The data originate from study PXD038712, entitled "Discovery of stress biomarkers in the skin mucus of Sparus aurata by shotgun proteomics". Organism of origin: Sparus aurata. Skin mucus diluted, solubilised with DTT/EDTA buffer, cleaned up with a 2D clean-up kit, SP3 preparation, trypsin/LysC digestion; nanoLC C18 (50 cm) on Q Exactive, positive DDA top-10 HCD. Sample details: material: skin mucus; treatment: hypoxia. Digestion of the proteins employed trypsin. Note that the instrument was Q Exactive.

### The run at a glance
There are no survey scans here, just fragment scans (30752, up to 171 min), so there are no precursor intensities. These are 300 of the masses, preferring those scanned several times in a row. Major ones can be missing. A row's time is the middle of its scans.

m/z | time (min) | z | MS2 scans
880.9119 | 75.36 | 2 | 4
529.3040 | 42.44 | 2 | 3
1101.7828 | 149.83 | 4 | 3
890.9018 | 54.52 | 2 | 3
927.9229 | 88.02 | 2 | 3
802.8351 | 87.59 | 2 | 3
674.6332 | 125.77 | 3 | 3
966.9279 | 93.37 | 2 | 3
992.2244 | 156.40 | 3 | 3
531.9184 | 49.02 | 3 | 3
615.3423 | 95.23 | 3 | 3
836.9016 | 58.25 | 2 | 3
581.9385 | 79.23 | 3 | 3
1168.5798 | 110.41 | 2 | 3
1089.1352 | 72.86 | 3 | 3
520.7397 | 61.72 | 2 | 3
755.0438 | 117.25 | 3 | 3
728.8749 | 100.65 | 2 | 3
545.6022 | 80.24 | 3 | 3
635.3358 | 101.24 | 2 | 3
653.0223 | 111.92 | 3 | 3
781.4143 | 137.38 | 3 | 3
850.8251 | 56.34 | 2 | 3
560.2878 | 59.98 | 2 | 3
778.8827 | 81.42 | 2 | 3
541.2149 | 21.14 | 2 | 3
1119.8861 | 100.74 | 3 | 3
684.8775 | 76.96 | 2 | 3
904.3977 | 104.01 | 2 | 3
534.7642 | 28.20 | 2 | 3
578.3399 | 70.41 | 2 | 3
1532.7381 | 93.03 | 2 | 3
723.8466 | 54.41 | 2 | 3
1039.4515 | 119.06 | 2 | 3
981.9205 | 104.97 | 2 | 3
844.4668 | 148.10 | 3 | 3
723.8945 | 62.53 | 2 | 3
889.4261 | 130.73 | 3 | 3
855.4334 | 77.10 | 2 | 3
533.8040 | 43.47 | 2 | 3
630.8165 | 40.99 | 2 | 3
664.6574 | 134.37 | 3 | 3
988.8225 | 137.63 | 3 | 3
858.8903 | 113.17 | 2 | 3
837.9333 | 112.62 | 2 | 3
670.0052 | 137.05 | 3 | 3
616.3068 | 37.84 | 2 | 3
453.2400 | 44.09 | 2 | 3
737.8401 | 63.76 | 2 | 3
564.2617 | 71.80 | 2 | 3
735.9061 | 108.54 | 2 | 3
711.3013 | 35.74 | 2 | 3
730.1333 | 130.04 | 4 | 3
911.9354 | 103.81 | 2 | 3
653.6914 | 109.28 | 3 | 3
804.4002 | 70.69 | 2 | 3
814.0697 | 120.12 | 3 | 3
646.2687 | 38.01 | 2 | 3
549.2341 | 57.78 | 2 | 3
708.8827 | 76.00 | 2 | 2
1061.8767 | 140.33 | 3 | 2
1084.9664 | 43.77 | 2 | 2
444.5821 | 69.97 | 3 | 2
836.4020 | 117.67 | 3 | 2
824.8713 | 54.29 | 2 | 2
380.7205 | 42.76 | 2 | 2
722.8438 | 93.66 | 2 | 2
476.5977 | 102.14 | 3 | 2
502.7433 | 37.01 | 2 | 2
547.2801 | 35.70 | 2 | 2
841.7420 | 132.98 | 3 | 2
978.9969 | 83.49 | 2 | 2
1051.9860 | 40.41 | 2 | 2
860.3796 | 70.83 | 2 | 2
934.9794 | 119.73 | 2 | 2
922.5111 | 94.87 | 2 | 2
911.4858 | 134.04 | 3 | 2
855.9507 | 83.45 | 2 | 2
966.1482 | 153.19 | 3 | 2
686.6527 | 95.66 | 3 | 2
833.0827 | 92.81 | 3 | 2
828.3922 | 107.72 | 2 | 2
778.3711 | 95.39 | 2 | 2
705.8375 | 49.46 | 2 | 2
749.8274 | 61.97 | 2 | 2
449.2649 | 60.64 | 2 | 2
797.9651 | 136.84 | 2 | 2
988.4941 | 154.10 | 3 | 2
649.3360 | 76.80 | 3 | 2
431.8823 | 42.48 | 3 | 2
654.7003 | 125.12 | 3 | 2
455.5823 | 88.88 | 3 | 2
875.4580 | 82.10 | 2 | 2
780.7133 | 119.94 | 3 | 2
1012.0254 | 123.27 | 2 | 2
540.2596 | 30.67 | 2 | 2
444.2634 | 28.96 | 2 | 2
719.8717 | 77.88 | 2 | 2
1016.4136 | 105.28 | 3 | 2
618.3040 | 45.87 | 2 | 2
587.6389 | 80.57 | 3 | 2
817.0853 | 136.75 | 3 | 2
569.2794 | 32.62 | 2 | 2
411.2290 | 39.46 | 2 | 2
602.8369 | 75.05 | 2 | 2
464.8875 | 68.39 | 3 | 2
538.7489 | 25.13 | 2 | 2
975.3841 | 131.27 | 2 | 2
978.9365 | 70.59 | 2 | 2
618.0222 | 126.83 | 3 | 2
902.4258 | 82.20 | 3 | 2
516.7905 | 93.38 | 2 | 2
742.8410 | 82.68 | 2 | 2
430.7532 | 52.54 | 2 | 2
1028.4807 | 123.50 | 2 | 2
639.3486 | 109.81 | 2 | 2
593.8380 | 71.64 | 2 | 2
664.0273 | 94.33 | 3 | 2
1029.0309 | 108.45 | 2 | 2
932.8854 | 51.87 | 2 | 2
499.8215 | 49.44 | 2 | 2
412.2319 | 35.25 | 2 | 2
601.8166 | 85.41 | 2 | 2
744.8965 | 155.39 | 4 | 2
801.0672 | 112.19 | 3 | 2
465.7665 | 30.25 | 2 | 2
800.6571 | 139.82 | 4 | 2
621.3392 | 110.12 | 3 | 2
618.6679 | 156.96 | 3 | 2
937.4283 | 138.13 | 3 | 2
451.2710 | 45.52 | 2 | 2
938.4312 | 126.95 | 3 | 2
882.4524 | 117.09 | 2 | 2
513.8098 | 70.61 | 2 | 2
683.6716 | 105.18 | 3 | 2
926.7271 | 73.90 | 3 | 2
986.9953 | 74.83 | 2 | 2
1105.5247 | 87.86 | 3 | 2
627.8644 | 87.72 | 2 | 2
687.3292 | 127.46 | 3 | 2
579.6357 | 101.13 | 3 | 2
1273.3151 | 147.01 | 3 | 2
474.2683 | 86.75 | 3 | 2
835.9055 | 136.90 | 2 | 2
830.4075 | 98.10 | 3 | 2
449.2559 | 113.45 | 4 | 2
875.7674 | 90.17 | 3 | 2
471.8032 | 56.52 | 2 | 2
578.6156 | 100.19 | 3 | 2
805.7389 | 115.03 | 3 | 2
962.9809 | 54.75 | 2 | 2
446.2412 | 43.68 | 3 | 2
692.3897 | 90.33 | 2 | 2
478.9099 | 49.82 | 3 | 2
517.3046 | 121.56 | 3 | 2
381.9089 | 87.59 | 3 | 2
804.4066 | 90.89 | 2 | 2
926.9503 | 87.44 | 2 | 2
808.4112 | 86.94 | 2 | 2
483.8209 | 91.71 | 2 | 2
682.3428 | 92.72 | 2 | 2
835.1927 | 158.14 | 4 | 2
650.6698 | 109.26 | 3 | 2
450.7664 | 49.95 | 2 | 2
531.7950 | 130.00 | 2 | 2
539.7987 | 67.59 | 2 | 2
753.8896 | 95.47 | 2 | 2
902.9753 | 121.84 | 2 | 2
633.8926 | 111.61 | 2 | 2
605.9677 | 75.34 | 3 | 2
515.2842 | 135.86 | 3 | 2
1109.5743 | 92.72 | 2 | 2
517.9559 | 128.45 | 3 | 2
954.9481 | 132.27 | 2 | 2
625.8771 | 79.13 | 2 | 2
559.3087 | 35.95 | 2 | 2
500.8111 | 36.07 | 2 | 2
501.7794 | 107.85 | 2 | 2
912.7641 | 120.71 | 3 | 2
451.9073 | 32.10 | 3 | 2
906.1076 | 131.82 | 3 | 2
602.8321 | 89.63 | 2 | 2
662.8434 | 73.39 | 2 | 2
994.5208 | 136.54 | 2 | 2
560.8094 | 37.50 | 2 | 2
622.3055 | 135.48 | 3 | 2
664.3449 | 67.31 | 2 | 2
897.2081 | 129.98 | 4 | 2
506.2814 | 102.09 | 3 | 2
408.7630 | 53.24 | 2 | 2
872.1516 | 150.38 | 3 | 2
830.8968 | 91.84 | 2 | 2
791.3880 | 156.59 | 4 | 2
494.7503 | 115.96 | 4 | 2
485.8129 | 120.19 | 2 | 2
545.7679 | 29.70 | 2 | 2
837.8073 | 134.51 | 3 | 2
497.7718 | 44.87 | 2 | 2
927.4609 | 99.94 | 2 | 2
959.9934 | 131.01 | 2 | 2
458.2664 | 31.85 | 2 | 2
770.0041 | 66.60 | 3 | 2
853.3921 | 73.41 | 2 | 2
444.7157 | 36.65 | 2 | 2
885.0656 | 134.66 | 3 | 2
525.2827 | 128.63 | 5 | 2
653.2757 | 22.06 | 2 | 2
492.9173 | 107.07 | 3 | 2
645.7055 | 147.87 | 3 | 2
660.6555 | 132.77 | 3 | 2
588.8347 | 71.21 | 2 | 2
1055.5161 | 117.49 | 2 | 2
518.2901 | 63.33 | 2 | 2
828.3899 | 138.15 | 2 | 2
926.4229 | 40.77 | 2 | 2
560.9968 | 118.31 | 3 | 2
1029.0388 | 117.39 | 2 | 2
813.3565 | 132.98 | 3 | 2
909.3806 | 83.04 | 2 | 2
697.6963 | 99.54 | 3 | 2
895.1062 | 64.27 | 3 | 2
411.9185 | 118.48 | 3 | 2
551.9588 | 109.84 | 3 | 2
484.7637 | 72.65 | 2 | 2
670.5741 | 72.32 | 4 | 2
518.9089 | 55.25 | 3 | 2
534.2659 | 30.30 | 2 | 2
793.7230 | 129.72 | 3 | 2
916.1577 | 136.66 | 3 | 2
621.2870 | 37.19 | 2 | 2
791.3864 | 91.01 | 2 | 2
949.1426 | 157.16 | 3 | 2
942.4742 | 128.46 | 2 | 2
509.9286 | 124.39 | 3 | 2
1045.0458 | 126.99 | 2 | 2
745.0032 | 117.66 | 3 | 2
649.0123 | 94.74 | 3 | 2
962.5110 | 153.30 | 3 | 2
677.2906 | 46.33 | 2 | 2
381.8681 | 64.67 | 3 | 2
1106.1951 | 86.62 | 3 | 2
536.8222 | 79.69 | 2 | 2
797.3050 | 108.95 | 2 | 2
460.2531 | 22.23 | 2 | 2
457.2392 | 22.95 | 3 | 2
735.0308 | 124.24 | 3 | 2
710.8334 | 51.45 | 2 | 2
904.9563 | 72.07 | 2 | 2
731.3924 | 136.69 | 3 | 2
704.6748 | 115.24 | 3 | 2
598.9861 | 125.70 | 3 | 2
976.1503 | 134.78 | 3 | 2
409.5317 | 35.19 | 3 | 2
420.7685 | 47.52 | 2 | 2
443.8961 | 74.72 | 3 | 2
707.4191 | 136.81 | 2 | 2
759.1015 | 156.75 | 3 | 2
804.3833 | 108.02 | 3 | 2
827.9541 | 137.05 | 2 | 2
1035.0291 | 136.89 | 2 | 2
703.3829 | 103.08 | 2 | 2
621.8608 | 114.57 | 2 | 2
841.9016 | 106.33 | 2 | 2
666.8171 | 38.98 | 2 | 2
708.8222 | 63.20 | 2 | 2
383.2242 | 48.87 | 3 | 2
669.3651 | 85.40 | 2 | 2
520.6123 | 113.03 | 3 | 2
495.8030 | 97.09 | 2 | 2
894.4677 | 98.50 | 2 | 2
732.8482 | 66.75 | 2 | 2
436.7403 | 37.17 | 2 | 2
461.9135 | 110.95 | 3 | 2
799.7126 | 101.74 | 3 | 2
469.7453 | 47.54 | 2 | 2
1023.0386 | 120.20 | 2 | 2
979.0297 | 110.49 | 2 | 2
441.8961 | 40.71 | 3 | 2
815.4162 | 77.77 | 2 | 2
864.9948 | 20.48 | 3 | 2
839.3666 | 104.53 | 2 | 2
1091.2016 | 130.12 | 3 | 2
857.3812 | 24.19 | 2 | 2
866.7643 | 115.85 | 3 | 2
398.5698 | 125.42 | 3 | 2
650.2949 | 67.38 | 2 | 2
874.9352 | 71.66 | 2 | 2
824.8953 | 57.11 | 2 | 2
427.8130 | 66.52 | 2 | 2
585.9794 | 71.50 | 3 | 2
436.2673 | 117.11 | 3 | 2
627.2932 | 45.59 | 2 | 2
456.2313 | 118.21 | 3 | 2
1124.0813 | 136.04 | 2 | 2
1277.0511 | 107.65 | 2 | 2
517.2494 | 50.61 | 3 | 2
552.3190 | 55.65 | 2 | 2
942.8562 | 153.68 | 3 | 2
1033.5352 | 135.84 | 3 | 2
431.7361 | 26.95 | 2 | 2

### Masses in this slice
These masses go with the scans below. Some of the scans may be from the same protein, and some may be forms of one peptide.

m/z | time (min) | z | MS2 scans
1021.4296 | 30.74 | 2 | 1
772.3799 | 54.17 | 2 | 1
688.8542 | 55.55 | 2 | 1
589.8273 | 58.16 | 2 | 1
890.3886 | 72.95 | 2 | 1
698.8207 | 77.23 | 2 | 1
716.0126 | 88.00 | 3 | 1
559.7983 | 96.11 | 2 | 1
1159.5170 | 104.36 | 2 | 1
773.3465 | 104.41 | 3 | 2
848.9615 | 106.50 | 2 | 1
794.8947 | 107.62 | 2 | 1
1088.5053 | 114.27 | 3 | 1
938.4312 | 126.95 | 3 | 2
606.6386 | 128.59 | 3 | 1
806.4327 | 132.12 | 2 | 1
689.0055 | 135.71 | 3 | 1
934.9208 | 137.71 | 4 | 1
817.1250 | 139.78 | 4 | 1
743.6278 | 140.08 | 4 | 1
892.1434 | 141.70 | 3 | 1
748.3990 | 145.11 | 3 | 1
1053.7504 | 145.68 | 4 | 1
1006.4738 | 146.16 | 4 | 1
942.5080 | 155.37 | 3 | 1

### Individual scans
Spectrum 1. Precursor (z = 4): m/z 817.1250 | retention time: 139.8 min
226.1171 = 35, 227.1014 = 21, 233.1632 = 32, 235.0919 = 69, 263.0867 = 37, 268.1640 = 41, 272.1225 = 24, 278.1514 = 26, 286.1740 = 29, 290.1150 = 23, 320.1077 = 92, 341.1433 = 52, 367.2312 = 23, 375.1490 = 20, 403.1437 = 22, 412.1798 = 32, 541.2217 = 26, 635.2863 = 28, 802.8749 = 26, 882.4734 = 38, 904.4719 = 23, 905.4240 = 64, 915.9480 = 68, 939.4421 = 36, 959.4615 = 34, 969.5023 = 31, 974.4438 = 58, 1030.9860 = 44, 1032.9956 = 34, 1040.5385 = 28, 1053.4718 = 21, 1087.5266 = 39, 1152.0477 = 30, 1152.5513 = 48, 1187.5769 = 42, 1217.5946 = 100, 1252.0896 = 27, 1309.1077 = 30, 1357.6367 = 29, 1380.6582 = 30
Sequence: MMGMTPNEAELIDVESHYPTDRIPMEMK
Confidence: very high, 99%
Source protein: Rho guanine nucleotide exchange factor (GEF) 1 (arhgef1, A0A671WCT3)
Annotated peaks:
a(2) 235.0919
b(2) 263.0867
y(2) 278.1514
int GMT 290.1150
b(3) 320.1077
int PNE 341.1433
int PNEA 412.1798
int PNEAE 541.2217
y(5) 635.2863
y(13) 2+ 802.8749
y(7) 904.4719
y(23) 3+ 905.4240
y(16) 2+ 974.4438
y(17) 2+ 1030.9860
y(18) 2+ 1087.5266
y(19) 2+ 1152.0477
y(19) 2+ 13C 1152.5513
y(20) 2+ 1187.5769
y(10) 1217.5946
y(21) 2+ 1252.0896
y(22) 2+ 1309.1077
y(23) 2+ 1357.6367
y(11) 1380.6582

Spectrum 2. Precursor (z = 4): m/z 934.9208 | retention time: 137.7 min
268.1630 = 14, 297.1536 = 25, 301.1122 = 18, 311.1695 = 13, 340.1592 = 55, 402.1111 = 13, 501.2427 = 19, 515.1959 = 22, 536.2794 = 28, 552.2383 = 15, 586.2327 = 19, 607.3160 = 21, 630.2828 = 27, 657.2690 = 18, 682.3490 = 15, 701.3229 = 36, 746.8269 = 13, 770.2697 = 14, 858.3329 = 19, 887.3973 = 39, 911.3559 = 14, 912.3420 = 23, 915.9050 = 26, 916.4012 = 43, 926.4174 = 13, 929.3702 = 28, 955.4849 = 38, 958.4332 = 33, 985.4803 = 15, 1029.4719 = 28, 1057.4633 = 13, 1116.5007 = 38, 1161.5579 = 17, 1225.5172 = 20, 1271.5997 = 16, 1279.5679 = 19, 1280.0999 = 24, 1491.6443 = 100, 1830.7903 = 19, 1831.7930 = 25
Sequence: DAWDNGQAAPQAPAAAAATQPGGQPDYSAAWAEYYR
Confidence: high, 90%
Source protein: Far upstream element (FUSE) binding protein 1 (FUBP1, A0A671VBD4)
Annotated peaks:
int APQ 297.1536
int APAA 311.1695
int QPGG 340.1592
y(3) 501.2427
int PQAPAA 536.2794
int PGGQPD 552.2383
y(4) 630.2828
y(5) 701.3229
b(7)-NH3 770.2697
b(8) 858.3329
y(6) 887.3973
b(9)-H2O 911.3559
b(9)-NH3 912.3420
y(16) 2+ 915.9050
y(16) 2+ 13C 916.4012
b(9) 929.3702
y(7) 958.4332
y(8) 1029.4719
y(19)-NH3 2+ 1057.4633
y(9) 1116.5007
b(12) 1225.5172
y(10) 1279.5679
y(12) 1491.6443
y(16) 1830.7903
y(16) 13C 1831.7930

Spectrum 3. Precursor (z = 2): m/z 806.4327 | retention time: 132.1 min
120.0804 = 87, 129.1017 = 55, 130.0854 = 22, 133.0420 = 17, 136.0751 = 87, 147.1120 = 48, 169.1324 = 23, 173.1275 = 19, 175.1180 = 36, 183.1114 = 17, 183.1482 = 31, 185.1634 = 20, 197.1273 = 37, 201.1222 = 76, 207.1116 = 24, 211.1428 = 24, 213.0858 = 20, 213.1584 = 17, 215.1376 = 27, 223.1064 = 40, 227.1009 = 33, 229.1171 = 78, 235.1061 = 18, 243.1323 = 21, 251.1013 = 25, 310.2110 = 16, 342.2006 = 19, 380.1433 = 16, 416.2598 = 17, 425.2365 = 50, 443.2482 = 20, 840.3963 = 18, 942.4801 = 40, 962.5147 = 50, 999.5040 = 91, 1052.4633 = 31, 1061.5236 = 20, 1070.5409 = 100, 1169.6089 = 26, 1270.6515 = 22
Sequence: DILTVAGPEVEAELR
Confidence: very high, 99%
Source protein: Poly [ADP-ribose] polymerase (LOC115590463, A0A671W2U7)
Annotated peaks:
y(1) 175.1180
a(2) 201.1222
b(2) 229.1171
b(3) 342.2006
b(4)-H2O 425.2365
b(4) 443.2482
y(8) 942.4801
y(9) 999.5040
y(10) 1070.5409
y(11) 1169.6089
y(12) 1270.6515

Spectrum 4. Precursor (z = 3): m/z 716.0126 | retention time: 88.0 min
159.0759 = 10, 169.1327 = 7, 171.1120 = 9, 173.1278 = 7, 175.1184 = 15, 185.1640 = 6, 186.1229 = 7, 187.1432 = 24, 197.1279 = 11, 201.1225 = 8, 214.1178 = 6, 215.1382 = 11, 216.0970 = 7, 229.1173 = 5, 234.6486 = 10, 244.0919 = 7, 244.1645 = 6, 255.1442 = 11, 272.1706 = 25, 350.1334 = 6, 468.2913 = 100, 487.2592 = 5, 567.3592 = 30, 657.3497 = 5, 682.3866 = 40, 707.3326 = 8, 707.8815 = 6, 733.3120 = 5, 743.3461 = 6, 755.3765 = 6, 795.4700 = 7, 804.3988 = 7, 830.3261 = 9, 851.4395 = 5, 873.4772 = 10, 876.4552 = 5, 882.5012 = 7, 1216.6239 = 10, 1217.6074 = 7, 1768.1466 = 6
Sequence: GEYGSRVGGGGGGGDSLDVPVPR at M+1
Confidence: high, 90%
Source protein: Far upstream element (FUSE) binding protein 1 (FUBP1, A0A671VBD4)
Annotated peaks:
a(2) 159.0759
int VP-CO 169.1327
int SL-CO 173.1278
y(1) 175.1184
y(3) 2+ 186.1229
int VP 197.1279
int SL 201.1225
int VGG 214.1178
int LD 229.1173
y(4) 2+ 234.6486
y(2)-NH3 255.1442
y(2) 272.1706
b(3) 350.1334
y(4) 468.2913
y(5) 567.3592
y(6) 682.3866
y(7) 795.4700
y(8) 882.5012

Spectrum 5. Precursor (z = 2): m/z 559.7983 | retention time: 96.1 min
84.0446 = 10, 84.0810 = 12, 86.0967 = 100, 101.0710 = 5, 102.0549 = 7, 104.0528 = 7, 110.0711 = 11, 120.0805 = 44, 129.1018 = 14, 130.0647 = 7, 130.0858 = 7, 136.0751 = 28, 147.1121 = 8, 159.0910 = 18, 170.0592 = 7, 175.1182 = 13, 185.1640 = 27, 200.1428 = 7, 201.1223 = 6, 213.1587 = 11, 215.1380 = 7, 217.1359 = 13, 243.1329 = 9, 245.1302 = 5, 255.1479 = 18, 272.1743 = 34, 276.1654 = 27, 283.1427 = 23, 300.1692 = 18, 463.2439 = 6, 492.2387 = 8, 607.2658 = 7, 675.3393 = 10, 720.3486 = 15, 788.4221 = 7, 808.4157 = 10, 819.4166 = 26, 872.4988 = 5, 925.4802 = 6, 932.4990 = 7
Sequence: WLVLDTDTR
Confidence: very high, 99%
Source protein: EMAP like 2 (EML2, A0A671WED7)
Annotated peaks:
L/I immonium 86.0967
W immonium 159.0910
y(1) 175.1182
int LV-CO 185.1640
int LV 213.1587
a(2) 272.1743
y(2) 276.1654
b(2) 300.1692
y(4) 492.2387
y(5) 607.2658
y(6) 720.3486
y(7) 819.4166
y(8) 932.4990

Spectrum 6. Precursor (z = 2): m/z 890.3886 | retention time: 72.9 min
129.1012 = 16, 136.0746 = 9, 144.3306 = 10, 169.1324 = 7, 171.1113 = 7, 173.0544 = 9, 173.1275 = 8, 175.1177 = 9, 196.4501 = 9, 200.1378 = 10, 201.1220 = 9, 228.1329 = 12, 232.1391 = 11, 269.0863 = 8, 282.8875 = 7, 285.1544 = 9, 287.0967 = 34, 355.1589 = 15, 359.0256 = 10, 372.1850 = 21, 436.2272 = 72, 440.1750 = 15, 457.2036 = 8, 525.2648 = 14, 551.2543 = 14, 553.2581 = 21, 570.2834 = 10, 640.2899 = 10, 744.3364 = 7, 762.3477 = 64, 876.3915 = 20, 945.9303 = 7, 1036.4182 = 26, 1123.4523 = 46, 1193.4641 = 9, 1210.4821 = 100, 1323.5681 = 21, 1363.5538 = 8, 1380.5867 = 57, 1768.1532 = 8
Sequence: GDNLGLSSC(+57.02)NPNDGFGR
Confidence: very high, 99%
Source protein: Fibrinogen gamma chain (FGG, A0A671YIN0)
Annotated peaks:
int LG 171.1113
b(2) 173.0544
int LS-CO 173.1275
y(1) 175.1177
int NL-CO 200.1378
int LS 201.1220
int NL 228.1329
y(2) 232.1391
b(3)-H2O 269.0863
int NLG 285.1544
b(3) 287.0967
y(4) 436.2272
b(5)-NH3 440.1750
b(5) 457.2036
y(5) 551.2543
b(6)-NH3 553.2581
b(6) 570.2834
b(7)-NH3 640.2899
y(7)-H2O 744.3364
y(7) 762.3477
y(8) 876.3915
y(9) 1036.4182
y(10) 1123.4523
y(11)-NH3 1193.4641
y(11) 1210.4821
y(12) 1323.5681
y(13)-NH3 1363.5538
y(13) 1380.5867

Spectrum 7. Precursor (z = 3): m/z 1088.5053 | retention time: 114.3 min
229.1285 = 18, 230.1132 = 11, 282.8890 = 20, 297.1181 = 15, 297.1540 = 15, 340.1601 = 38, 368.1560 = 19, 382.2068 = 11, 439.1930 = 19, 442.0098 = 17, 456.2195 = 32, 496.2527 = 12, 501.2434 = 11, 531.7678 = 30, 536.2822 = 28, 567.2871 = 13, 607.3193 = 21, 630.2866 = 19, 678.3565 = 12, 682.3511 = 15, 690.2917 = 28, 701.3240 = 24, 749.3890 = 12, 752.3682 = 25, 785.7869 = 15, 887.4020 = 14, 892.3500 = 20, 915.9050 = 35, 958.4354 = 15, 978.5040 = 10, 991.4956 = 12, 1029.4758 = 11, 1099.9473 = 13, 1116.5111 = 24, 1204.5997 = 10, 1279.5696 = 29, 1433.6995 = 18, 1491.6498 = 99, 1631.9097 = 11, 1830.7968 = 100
Sequence: QGQAAPQAPAAAAATQPGGQPDYSAAWAEYYR
Confidence: high, 90%
Source protein: a variant or close relative of Far upstream element (FUSE) binding protein 1 (FUBP1, A0A671VBD4)
Annotated peaks:
int TQ 230.1132
b(3)-NH3 297.1181
int APQ 297.1540
int QPGG 340.1601
b(4)-NH3 368.1560
int PAAAA 382.2068
b(5)-NH3 439.1930
b(5) 456.2195
y(3) 501.2434
int PQAPAA 536.2822
y(4) 630.2866
y(5) 701.3240
b(8) 752.3682
y(6) 887.4020
y(16) 2+ 915.9050
y(7) 958.4354
b(11) 991.4956
y(8) 1029.4758
y(9) 1116.5111
b(14) 1204.5997
y(10) 1279.5696
b(16) 1433.6995
y(12) 1491.6498
y(16) 1830.7968

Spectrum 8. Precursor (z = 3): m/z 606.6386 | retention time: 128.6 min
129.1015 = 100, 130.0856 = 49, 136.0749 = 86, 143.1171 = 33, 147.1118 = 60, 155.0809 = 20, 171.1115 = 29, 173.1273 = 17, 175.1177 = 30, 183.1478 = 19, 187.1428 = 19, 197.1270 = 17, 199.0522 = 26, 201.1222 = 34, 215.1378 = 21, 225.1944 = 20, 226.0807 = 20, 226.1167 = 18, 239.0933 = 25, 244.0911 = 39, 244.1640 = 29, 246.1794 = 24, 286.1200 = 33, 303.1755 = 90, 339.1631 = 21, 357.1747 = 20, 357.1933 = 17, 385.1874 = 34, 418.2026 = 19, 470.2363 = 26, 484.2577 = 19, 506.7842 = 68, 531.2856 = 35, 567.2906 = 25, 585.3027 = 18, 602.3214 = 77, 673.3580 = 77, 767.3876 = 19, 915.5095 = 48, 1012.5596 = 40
Sequence: ENLVAVEENFAALDQR
Confidence: very high, 99%
Source protein: Dynactin 2 (p50) (DCTN2, A0A671Y654)
Annotated peaks:
y(1) 175.1177
b(2)-H2O 226.0807
b(2) 244.0911
y(2) 303.1755
b(3)-H2O 339.1631
b(3) 357.1747
y(3) 418.2026
y(4) 531.2856
y(5) 602.3214
y(6) 673.3580

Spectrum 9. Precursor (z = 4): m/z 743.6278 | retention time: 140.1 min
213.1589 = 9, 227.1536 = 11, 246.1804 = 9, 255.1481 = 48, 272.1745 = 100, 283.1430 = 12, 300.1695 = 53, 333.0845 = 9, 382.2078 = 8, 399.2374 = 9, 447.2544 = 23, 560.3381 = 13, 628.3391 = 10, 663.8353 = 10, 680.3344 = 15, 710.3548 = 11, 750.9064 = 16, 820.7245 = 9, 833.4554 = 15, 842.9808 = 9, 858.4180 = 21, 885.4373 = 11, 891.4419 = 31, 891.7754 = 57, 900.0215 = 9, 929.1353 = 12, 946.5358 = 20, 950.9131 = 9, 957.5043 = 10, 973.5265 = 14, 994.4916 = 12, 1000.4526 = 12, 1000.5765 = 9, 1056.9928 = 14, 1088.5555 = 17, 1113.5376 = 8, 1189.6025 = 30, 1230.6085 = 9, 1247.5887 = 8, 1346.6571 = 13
Sequence: WLVLDTDTRDLVSMHTDGNEIISNVK
Confidence: high, 90%
Source protein: EMAP like 2 (EML2, A0A671WED7)
Annotated peaks:
int LV 213.1589
y(2) 246.1804
a(2) 272.1745
b(2) 300.1695
b(3) 399.2374
y(4) 447.2544
y(5) 560.3381
y(12) 2+ 663.8353
y(19) 3+ 710.3548
y(22) 3+ 820.7245
y(23) 3+ 858.4180
y(24) 3+ 891.4419
y(24) 3+ 13C 891.7754
y(25) 3+ 929.1353
y(9) 973.5265
y(10) 1088.5555
y(20)-H2O 2+ 1113.5376
y(11) 1189.6025

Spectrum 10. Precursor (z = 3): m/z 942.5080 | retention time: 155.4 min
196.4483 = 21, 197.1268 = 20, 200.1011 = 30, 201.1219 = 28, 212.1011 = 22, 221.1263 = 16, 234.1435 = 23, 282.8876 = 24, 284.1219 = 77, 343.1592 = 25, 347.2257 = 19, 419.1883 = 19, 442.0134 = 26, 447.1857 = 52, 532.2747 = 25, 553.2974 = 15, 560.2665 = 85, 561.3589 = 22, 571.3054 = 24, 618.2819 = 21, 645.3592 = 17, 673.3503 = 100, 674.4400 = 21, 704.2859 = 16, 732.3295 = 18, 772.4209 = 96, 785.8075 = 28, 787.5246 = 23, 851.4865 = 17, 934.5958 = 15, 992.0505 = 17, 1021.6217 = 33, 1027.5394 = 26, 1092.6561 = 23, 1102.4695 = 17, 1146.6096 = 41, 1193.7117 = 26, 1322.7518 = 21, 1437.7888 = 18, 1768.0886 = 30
Sequence: none found

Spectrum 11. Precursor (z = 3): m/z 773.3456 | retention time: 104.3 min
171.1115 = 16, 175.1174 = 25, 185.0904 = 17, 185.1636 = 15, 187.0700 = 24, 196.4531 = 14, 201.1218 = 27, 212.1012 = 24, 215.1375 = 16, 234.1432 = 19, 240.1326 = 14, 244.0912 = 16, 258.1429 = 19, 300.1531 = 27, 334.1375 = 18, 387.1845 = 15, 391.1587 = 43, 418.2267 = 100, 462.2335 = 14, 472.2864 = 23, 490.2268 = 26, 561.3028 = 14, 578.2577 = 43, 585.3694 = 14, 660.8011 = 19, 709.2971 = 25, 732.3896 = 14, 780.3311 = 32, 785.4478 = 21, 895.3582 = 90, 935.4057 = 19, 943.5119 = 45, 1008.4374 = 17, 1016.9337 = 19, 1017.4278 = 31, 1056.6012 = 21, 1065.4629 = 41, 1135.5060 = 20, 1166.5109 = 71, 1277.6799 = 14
Sequence: DAFGVSSTSNSVTGIDAMC(+57.02)PSSK
Confidence: very high, 99%
Source protein: Eukaryotic translation initiation factor 3 subunit J (EIF3J, A0A671VB97)
Annotated peaks:
int GI 171.1115
int PS 185.0904
b(2) 187.0700
int VT 201.1218
y(2) 234.1432
int VTG-H2O 240.1326
int VTG 258.1429
int IDA 300.1531
b(3) 334.1375
int TGID 387.1845
b(4) 391.1587
y(4) 418.2267
a(5) 462.2335
b(5) 490.2268
y(5) 578.2577
y(6) 709.2971
y(7) 780.3311
y(8) 895.3582
y(9) 1008.4374
y(10) 1065.4629
y(11) 1166.5109

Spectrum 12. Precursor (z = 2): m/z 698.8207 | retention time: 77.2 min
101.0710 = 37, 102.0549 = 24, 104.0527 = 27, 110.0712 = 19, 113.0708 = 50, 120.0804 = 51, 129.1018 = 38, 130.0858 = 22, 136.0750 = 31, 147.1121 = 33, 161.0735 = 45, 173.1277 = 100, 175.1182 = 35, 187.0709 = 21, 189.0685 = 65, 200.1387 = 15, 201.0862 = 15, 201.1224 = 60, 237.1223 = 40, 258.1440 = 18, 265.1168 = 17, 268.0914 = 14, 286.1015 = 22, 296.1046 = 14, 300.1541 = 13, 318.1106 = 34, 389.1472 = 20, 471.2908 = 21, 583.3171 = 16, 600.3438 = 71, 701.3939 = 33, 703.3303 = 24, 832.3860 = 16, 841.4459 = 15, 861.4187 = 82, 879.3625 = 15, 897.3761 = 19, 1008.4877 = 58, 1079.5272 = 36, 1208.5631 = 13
Sequence: no reliable match

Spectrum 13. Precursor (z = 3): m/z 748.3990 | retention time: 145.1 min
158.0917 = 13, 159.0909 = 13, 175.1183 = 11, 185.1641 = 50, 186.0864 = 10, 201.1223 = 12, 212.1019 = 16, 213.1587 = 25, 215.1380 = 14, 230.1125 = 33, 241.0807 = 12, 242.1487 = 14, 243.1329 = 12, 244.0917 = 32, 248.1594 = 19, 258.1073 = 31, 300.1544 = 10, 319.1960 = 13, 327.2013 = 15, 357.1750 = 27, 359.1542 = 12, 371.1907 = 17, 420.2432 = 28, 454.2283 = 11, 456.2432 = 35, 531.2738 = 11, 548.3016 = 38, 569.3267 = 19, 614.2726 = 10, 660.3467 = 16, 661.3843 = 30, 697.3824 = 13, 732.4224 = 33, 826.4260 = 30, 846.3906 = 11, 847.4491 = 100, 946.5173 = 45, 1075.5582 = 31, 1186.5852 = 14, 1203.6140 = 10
Sequence: LVNEIQELTQEVDAIQTATK
Confidence: very high, 99%
Source protein: Dynactin 2 (p50) (DCTN2, A0A671Y654)
Annotated peaks:
a(2) 185.1641
int TQ-H2O 212.1019
b(2) 213.1587
int LT 215.1380
int TQ 230.1125
int IQ 242.1487
int EI 243.1329
int NE 244.0917
y(2) 248.1594
int QE 258.1073
int DAI 300.1544
y(3) 319.1960
b(3) 327.2013
int NEI 357.1750
int TQE 359.1542
int EIQ 371.1907
y(4) 420.2432
b(4) 456.2432
y(5)-NH3 531.2738
y(5) 548.3016
b(5) 569.3267
y(6) 661.3843
b(6) 697.3824
y(7) 732.4224
b(7) 826.4260
y(8) 847.4491
y(9) 946.5173
y(10) 1075.5582
y(11)-NH3 1186.5852
y(11) 1203.6140

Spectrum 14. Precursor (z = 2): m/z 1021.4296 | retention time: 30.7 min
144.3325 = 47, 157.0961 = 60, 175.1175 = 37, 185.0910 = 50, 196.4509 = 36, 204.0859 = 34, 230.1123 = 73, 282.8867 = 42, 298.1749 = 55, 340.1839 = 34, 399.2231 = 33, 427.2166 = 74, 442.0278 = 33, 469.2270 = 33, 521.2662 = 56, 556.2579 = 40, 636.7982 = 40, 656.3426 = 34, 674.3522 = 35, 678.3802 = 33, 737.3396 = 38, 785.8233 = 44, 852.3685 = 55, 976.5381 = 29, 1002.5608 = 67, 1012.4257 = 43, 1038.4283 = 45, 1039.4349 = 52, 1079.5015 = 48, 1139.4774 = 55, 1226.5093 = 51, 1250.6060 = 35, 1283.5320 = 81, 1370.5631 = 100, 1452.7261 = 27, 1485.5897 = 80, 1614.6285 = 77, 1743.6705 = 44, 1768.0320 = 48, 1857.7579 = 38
Sequence: no confident match

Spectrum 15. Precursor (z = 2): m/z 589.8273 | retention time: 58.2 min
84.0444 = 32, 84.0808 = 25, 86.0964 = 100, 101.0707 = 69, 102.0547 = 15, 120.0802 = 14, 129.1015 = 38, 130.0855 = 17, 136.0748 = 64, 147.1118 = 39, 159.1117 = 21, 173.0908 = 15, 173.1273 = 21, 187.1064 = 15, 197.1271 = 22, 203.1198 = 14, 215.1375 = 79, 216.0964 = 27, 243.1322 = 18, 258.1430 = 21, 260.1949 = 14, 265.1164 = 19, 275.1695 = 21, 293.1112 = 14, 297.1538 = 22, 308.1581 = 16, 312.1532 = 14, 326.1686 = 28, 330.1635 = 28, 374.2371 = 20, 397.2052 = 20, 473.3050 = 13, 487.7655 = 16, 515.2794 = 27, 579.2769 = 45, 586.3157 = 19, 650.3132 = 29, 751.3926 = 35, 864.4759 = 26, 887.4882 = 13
Sequence: VSQLYDVVQK
Confidence: very high, 99%
Source protein: Dynactin 2 (p50) (DCTN2, A0A671Y654)
Annotated peaks:
Q-NH3 immonium 84.0444
K-NH3 immonium 84.0808
L/I immonium 86.0964
Q immonium 101.0707
y(1)-H2O 129.1015
y(1)-NH3 130.0855
Y immonium 136.0748
y(1) 147.1118
a(2) 159.1117
b(2) 187.1064
y(2)-NH3 258.1430
y(2) 275.1695
b(3)-H2O 297.1538
y(3) 374.2371
y(4) 473.3050
y(8)-H2O 2+ 487.7655
y(6) 751.3926
y(7) 864.4759

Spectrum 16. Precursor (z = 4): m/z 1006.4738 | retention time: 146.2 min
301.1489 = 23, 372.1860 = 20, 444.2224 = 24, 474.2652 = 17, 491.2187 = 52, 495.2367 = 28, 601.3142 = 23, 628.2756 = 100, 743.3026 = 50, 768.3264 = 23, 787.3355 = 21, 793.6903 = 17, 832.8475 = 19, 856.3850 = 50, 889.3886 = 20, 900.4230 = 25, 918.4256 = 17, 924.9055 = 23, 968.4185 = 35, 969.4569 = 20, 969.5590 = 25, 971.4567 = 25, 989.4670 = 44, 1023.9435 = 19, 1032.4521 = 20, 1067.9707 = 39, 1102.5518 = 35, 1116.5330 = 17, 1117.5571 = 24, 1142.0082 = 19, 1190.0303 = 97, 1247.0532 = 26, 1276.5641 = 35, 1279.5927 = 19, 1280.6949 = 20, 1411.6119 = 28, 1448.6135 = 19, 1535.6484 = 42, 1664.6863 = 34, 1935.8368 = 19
Sequence: VSNASGGMTIALVAEENPFAQSALESGDC(+57.02)FILDHGSDGR
Confidence: high, 90%
Source protein: Gelsolin (GSN, A0A671YZN2)
Annotated peaks:
b(3) 301.1489
b(4) 372.1860
int PFAQ 444.2224
y(5) 491.2187
y(6) 628.2756
y(7) 743.3026
y(14) 2+ 768.3264
b(9)-H2O 787.3355
y(22) 3+ 793.6903
y(15) 2+ 832.8475
y(8) 856.3850
y(16) 2+ 889.3886
b(10)-H2O 900.4230
b(10) 918.4256
y(17) 2+ 924.9055
y(18) 2+ 968.4185
b(11)-H2O 971.4567
b(11) 989.4670
y(19)-NH3 2+ 1023.9435
y(19) 2+ 1032.4521
y(20) 2+ 1067.9707
b(12) 1102.5518
y(10) 1116.5330
y(22) 2+ 1190.0303
y(23) 2+ 1247.0532
y(11) 1276.5641
y(26) 2+ 1411.6119
y(13) 1448.6135
y(14) 1535.6484
y(15) 1664.6863
y(18) 1935.8368

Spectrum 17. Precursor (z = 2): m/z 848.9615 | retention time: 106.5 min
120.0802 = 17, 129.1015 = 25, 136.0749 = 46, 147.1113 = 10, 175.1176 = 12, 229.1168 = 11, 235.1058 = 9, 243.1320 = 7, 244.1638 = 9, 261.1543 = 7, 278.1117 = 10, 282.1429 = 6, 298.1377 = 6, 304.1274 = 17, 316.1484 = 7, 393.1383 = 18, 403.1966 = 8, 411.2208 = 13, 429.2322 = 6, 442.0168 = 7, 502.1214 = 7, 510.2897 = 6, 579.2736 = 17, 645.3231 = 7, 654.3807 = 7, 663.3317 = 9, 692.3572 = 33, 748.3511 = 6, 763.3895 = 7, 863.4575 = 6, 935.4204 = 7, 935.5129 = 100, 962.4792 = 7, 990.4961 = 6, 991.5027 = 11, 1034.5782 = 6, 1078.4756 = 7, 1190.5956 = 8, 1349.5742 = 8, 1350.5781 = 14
Sequence: YASVELVPPSPAEIPK
Confidence: high, 90%
Source protein: ATP synthase subunit g (ATP5L, A0A0F6MX16)
Annotated peaks:
y(1)-H2O 129.1015
Y immonium 136.0749
y(1) 147.1113
int VE 229.1168
b(2) 235.1058
int EL 243.1320
y(2) 244.1638
int PPS 282.1429
int PAE 298.1377
b(3)-H2O 304.1274
int SVE 316.1484
b(4)-H2O 403.1966
y(8)-NH3 2+ 411.2208
int SVEL 429.2322
int PPSPAE 579.2736
b(6)-H2O 645.3231
y(6) 654.3807
b(6) 663.3317
y(9) 935.5129
y(10) 1034.5782

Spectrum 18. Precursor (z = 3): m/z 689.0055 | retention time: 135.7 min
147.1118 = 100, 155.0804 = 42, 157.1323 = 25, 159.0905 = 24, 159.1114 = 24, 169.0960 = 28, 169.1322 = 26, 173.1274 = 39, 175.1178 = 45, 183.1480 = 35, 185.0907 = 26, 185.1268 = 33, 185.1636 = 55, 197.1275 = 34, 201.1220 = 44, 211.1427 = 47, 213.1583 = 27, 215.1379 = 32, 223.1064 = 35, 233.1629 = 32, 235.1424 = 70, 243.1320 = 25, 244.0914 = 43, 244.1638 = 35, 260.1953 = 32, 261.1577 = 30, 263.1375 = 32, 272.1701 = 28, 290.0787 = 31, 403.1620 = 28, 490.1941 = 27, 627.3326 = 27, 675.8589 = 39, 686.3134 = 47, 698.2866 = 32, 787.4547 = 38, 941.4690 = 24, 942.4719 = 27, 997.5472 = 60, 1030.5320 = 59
Sequence: C(+57.02)EISPVVSYGGEGLEELVK
Confidence: high, 90%
Source protein: UDP-N-acetylhexosamine pyrophosphorylase (UAP1, A0A671W0J6)
Annotated peaks:
y(1) 147.1118
int GGE 244.0914
b(2) 290.0787
b(3) 403.1620
b(4) 490.1941
b(6) 686.3134
y(7) 787.4547
y(10) 1030.5320

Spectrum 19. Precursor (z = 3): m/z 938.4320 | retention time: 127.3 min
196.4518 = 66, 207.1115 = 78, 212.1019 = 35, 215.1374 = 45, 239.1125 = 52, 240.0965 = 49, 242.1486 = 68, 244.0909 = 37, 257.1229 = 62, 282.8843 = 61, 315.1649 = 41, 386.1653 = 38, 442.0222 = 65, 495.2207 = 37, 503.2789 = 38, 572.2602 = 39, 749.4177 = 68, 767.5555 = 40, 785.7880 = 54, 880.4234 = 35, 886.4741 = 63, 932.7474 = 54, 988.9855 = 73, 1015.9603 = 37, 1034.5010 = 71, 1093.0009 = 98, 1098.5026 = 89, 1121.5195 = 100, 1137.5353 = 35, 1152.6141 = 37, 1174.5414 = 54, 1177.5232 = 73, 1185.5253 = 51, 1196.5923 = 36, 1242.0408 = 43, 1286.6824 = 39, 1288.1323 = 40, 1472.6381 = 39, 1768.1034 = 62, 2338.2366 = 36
Sequence: SVQQEGPGGSEGQEEEDAIHFVENIK
Confidence: high, 90%
Source protein: Nucleoporin NUP42 (si:dkey-24l11.2, A0A671XMA9)
Annotated peaks:
int GPG 212.1019
b(3) 315.1649
int QQE 386.1653
y(4) 503.2789
b(5) 572.2602
y(6) 749.4177
y(7) 886.4741
prec-NH3 3+ 932.7474
y(18) 2+ 1015.9603
y(20) 2+ 1093.0009
y(21) 2+ 1121.5195
y(22)-NH3 2+ 1177.5232

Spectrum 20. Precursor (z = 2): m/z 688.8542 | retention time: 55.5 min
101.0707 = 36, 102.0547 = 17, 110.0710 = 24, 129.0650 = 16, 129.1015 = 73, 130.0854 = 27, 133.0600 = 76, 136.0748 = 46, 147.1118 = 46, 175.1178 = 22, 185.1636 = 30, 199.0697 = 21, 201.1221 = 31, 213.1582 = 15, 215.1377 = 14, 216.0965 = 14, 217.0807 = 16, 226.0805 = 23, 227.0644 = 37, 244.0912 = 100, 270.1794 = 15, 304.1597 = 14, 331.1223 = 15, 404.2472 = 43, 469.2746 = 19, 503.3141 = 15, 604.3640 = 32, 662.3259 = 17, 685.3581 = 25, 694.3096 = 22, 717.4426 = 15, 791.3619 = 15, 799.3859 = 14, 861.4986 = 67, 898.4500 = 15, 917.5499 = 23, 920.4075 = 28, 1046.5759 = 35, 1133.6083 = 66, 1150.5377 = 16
Sequence: DQSGQGSLTVSGLK
Confidence: very high, 99%
Source protein: Poly [ADP-ribose] polymerase (LOC115590463, A0A671W2U7)
Annotated peaks:
Q immonium 101.0707
y(1)-H2O 129.1015
y(1)-NH3 130.0854
y(1) 147.1118
int SL 201.1221
int LT 215.1377
a(2) 216.0965
b(2)-H2O 226.0805
b(2)-NH3 227.0644
b(2) 244.0912
b(3) 331.1223
y(4) 404.2472
y(5) 503.3141
y(6) 604.3640
y(7) 717.4426
y(9) 861.4986
y(11) 1046.5759
y(12) 1133.6083

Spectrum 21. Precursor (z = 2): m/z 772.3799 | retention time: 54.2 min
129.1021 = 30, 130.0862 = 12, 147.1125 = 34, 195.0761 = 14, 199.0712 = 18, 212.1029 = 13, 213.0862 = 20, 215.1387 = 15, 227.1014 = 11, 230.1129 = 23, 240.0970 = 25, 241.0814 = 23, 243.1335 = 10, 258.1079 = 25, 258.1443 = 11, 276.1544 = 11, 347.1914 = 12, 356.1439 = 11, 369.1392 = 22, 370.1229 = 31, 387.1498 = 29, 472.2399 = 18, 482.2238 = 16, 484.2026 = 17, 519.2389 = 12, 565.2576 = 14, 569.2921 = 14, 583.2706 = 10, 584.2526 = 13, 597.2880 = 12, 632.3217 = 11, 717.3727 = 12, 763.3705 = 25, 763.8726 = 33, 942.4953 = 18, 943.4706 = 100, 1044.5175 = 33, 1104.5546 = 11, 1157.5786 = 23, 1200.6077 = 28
Sequence: QEELTPEEQLAEK
Confidence: very high, 99%
Source protein: Eukaryotic translation initiation factor 3 subunit J (EIF3J, A0A671VB97)
Annotated peaks:
y(1)-H2O 129.1021
y(1)-NH3 130.0862
y(1) 147.1125
int LT 215.1387
int PE 227.1014
a(2) 230.1129
b(2)-H2O 240.0970
b(2)-NH3 241.0814
int EL 243.1335
b(2) 258.1079
y(2)-H2O 258.1443
y(2) 276.1544
y(3) 347.1914
int PEE 356.1439
b(3)-H2O 369.1392
b(3)-NH3 370.1229
b(3) 387.1498
y(8) 2+ 472.2399
b(4)-H2O 482.2238
int PEEQ 484.2026
b(5)-H2O 583.2706
b(5)-NH3 584.2526
int PEEQL 597.2880
y(6) 717.3727
prec-H2O 2+ 763.3705
prec-H2O 2+ 13C 763.8726
y(8) 943.4706
y(9) 1044.5175

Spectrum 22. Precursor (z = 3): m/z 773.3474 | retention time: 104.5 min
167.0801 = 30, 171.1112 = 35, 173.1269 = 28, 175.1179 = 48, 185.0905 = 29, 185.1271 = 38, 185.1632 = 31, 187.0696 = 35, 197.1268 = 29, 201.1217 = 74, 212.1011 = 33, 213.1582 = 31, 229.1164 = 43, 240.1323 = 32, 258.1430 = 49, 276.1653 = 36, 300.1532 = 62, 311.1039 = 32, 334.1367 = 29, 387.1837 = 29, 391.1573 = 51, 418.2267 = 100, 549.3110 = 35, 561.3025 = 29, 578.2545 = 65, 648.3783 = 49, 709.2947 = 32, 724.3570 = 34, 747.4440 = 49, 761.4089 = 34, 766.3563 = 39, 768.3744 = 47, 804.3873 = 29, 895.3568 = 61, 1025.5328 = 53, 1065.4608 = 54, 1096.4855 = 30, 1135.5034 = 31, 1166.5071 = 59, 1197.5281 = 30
Same precursor as scan 11 and at about the same time. Recurring here: that scan's b(3), b(4), y(4), y(5), y(6), y(8), y(10) and y(11).
Sequence: DAFGVSSTSNSVTGIDAMC(+57.02)PSSK
Confidence: high, 90%
Source protein: Eukaryotic translation initiation factor 3 subunit J (EIF3J, A0A671VB97)
Annotated peaks:
b(2) 187.0696
int VTG-H2O 240.1323
int VTG 258.1430
int IDA 300.1532
b(3) 334.1367
int TGID 387.1837
b(4) 391.1573
y(4) 418.2267
y(5) 578.2545
y(6) 709.2947
y(8) 895.3568
y(10) 1065.4608
y(11) 1166.5071

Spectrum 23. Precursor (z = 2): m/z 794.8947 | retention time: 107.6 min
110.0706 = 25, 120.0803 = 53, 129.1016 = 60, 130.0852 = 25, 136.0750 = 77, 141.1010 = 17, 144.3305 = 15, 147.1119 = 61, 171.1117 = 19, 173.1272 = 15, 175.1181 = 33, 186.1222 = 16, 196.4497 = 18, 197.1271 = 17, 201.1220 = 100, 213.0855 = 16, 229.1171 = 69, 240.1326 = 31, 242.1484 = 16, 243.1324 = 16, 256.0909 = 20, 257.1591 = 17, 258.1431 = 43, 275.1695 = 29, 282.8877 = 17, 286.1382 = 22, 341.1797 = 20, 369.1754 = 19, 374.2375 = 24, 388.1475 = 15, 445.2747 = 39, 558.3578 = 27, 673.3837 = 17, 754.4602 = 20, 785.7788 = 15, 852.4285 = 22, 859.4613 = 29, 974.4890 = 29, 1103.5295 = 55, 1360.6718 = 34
Sequence: VEGSLEDWDLAVQK
Confidence: very high, 99%
Source protein: Spliceosome associated factor 3, U4/U6 recycling protein (SART3, A0A671X2E6)
Annotated peaks:
y(1)-H2O 129.1016
y(1)-NH3 130.0852
y(1) 147.1119
int AV 171.1117
a(2) 201.1220
b(2) 229.1171
int LE 243.1324
y(2)-H2O 257.1591
a(3) 258.1431
y(2) 275.1695
b(3) 286.1382
y(3) 374.2375
y(4) 445.2747
y(5) 558.3578
y(6) 673.3837
y(7) 859.4613
y(8) 974.4890
y(9) 1103.5295
y(12) 1360.6718

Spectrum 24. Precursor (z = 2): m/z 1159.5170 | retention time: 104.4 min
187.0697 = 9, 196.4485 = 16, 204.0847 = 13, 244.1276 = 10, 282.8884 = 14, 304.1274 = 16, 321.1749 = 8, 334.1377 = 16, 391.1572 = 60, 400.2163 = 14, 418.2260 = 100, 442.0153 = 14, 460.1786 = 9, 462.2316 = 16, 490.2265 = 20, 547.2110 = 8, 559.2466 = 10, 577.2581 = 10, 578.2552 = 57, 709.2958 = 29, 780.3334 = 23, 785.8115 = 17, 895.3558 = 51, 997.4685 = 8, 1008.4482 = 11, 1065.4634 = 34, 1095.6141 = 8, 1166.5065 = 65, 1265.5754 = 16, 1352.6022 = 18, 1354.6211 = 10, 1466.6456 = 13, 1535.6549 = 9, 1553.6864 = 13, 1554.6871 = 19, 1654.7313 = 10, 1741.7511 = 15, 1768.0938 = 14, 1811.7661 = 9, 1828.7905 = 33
The same neutral mass as scan 22, in a different charge state and at about the same time. Recurring here: scan 22's b(3), b(4), y(4), y(5), y(6), y(8), y(10) and y(11).
Sequence: DAFGVSSTSNSVTGIDAMC(+57.02)PSSK
Confidence: very high, 99%
Source protein: Eukaryotic translation initiation factor 3 subunit J (EIF3J, A0A671VB97)
Annotated peaks:
b(2) 187.0697
int GVS 244.1276
y(3) 321.1749
b(3) 334.1377
b(4) 391.1572
y(4)-H2O 400.2163
y(4) 418.2260
a(5) 462.2316
b(5) 490.2265
b(6)-H2O 559.2466
b(6) 577.2581
y(5) 578.2552
y(6) 709.2958
y(7) 780.3334
y(8) 895.3558
y(9) 1008.4482
y(10) 1065.4634
y(11) 1166.5065
y(12) 1265.5754
y(13) 1352.6022
y(14) 1466.6456
y(15)-H2O 1535.6549
y(15) 1553.6864
y(15) 13C 1554.6871
y(16) 1654.7313
y(17) 1741.7511
y(18)-NH3 1811.7661
y(18) 1828.7905

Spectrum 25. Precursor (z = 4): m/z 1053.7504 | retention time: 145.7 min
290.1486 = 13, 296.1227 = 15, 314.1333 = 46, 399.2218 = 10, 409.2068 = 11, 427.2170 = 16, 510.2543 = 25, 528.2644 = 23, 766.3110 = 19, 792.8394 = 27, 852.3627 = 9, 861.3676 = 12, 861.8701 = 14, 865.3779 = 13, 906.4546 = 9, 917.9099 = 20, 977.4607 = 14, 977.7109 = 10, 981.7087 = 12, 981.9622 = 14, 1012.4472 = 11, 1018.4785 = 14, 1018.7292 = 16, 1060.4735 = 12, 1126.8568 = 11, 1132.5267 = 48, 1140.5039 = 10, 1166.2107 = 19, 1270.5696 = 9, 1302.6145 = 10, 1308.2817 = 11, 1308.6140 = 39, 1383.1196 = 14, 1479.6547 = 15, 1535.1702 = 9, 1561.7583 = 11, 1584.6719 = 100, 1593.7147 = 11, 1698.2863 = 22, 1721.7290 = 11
Sequence: AAFPDTLTPIVQGHTDELWGLDIHPSMEQFVTC(+57.02)SQDR
Confidence: high, 90%
Source protein: EMAP like 2 (EML2, A0A671WED7)
Annotated peaks:
b(3) 290.1486
int PDT-H2O 296.1227
int PDT 314.1333
int GLDI 399.2218
int PDTL 427.2170
int PDTLT 528.2644
y(6) 766.3110
y(13) 2+ 792.8394
y(14)-H2O 2+ 852.3627
y(14) 2+ 861.3676
y(14) 2+ 13C 861.8701
y(7) 865.3779
y(15) 2+ 917.9099
y(8) 1012.4472
y(18) 2+ 1060.4735
y(29) 3+ 1132.5267
y(9) 1140.5039
y(30) 3+ 1166.2107
b(35) 3+ 1308.2817
b(35) 3+ 13C 1308.6140
y(25) 2+ 1479.6547
y(26)-NH3 2+ 1535.1702
y(13) 1584.6719
y(29) 2+ 1698.2863
y(14) 1721.7290

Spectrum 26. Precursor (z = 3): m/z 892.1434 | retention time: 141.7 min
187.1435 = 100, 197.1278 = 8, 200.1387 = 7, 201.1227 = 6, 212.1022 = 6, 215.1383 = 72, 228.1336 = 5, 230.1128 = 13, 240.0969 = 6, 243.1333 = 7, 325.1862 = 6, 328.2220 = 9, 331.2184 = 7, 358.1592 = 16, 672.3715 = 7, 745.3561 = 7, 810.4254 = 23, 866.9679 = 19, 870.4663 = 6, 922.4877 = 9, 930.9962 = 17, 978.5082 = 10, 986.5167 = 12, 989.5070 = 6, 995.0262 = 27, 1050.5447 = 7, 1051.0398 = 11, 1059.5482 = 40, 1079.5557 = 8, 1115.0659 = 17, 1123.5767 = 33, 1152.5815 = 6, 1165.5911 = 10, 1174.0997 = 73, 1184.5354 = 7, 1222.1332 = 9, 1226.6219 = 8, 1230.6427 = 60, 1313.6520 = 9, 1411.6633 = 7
Sequence: TIITQEQQIFELQNLITSNERR
Confidence: very high, 99%
Source protein: Fibrinogen gamma chain (FGG, A0A671YIN0)
Annotated peaks:
a(2) 187.1435
b(2)-H2O 197.1278
int NL-CO 200.1387
int TQ-H2O 212.1022
b(2) 215.1383
int NL 228.1336
int TQ 230.1128
int EL 243.1333
b(3) 328.2220
y(2) 331.2184
y(11) 2+ 672.3715
y(6)-NH3 745.3561
y(13) 2+ 810.4254
y(14) 2+ 866.9679
y(15)-NH3 2+ 922.4877
y(15) 2+ 930.9962
y(16)-NH3 2+ 986.5167
y(16) 2+ 995.0262
y(17)-H2O 2+ 1050.5447
y(17)-NH3 2+ 1051.0398
y(17) 2+ 1059.5482
y(18)-NH3 2+ 1115.0659
y(18) 2+ 1123.5767
y(19)-NH3 2+ 1165.5911
y(19) 2+ 1174.0997
y(20)-NH3 2+ 1222.1332
y(10) 1230.6427

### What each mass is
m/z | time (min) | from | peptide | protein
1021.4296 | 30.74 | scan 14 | unknown | -
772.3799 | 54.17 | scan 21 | QEELTPEEQLAEK | EIF3J
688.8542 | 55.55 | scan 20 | DQSGQGSLTVSGLK | Poly [ADP-ribose] polymerase (A0A671W2U7)
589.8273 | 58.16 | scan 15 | VSQLYDVVQK | DCTN2
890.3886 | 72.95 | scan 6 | GDNLGLSSC(+57.02)NPNDGFGR | FGG
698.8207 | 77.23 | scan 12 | unknown | -
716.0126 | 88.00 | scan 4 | GEYGSRVGGGGGGGDSLDVPVPR at M+1 | FUBP1
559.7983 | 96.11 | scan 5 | WLVLDTDTR | EML2
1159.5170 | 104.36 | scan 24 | DAFGVSSTSNSVTGIDAMC(+57.02)PSSK | EIF3J
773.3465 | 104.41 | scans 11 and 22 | DAFGVSSTSNSVTGIDAMC(+57.02)PSSK | EIF3J
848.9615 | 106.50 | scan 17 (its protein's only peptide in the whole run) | YASVELVPPSPAEIPK | ATP5L (rests on one peptide)
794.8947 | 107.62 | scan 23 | VEGSLEDWDLAVQK | SART3
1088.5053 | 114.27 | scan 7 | QGQAAPQAPAAAAATQPGGQPDYSAAWAEYYR | a variant or close relative of FUBP1
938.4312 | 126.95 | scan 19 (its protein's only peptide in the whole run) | SVQQEGPGGSEGQEEEDAIHFVENIK | si:dkey-24l11.2 (rests on one peptide)
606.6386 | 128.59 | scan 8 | ENLVAVEENFAALDQR | DCTN2
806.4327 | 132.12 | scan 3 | DILTVAGPEVEAELR | Poly [ADP-ribose] polymerase (A0A671W2U7)
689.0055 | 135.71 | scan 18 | C(+57.02)EISPVVSYGGEGLEELVK | UAP1
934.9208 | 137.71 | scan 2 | DAWDNGQAAPQAPAAAAATQPGGQPDYSAAWAEYYR | FUBP1
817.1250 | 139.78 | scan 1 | MMGMTPNEAELIDVESHYPTDRIPMEMK | arhgef1
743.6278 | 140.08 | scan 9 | WLVLDTDTRDLVSMHTDGNEIISNVK | EML2
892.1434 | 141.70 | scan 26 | TIITQEQQIFELQNLITSNERR | FGG
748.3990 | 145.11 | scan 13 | LVNEIQELTQEVDAIQTATK | DCTN2
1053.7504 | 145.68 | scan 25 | AAFPDTLTPIVQGHTDELWGLDIHPSMEQFVTC(+57.02)SQDR | EML2
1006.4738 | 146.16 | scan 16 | VSNASGGMTIALVAEENPFAQSALESGDC(+57.02)FILDHGSDGR | GSN
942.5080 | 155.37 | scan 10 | unknown | -

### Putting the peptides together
- Scans 2, 4 and 7: 3 peptides of Far upstream element (FUSE) binding protein 1 (FUBP1, A0A671VBD4) or of its close relatives.
- Scans 3 and 20: 2 peptides of Poly [ADP-ribose] polymerase (LOC115590463, A0A671W2U7). These scans cover residues 671-685 and 905-918 of its 1261 residues.
- Scans 5, 9 and 25: 3 peptides of EMAP like 2 (EML2, A0A671WED7). These scans cover residues 513-549 and 592-617 of its 799 residues.
- Scans 6 and 26: 2 peptides of Fibrinogen gamma chain (FGG, A0A671YIN0). These scans cover residues 25-41 and 121-142 of its 433 residues.
- Scans 8, 13 and 15: 3 peptides of Dynactin 2 (p50) (DCTN2, A0A671Y654). These scans cover residues 137-156, 343-352 and 414-429 of its 435 residues.
- Scans 11, 21, 22 and 24: 2 peptides of Eukaryotic translation initiation factor 3 subunit J (EIF3J, A0A671VB97). These scans cover residues 191-203 and 220-242 of its 346 residues.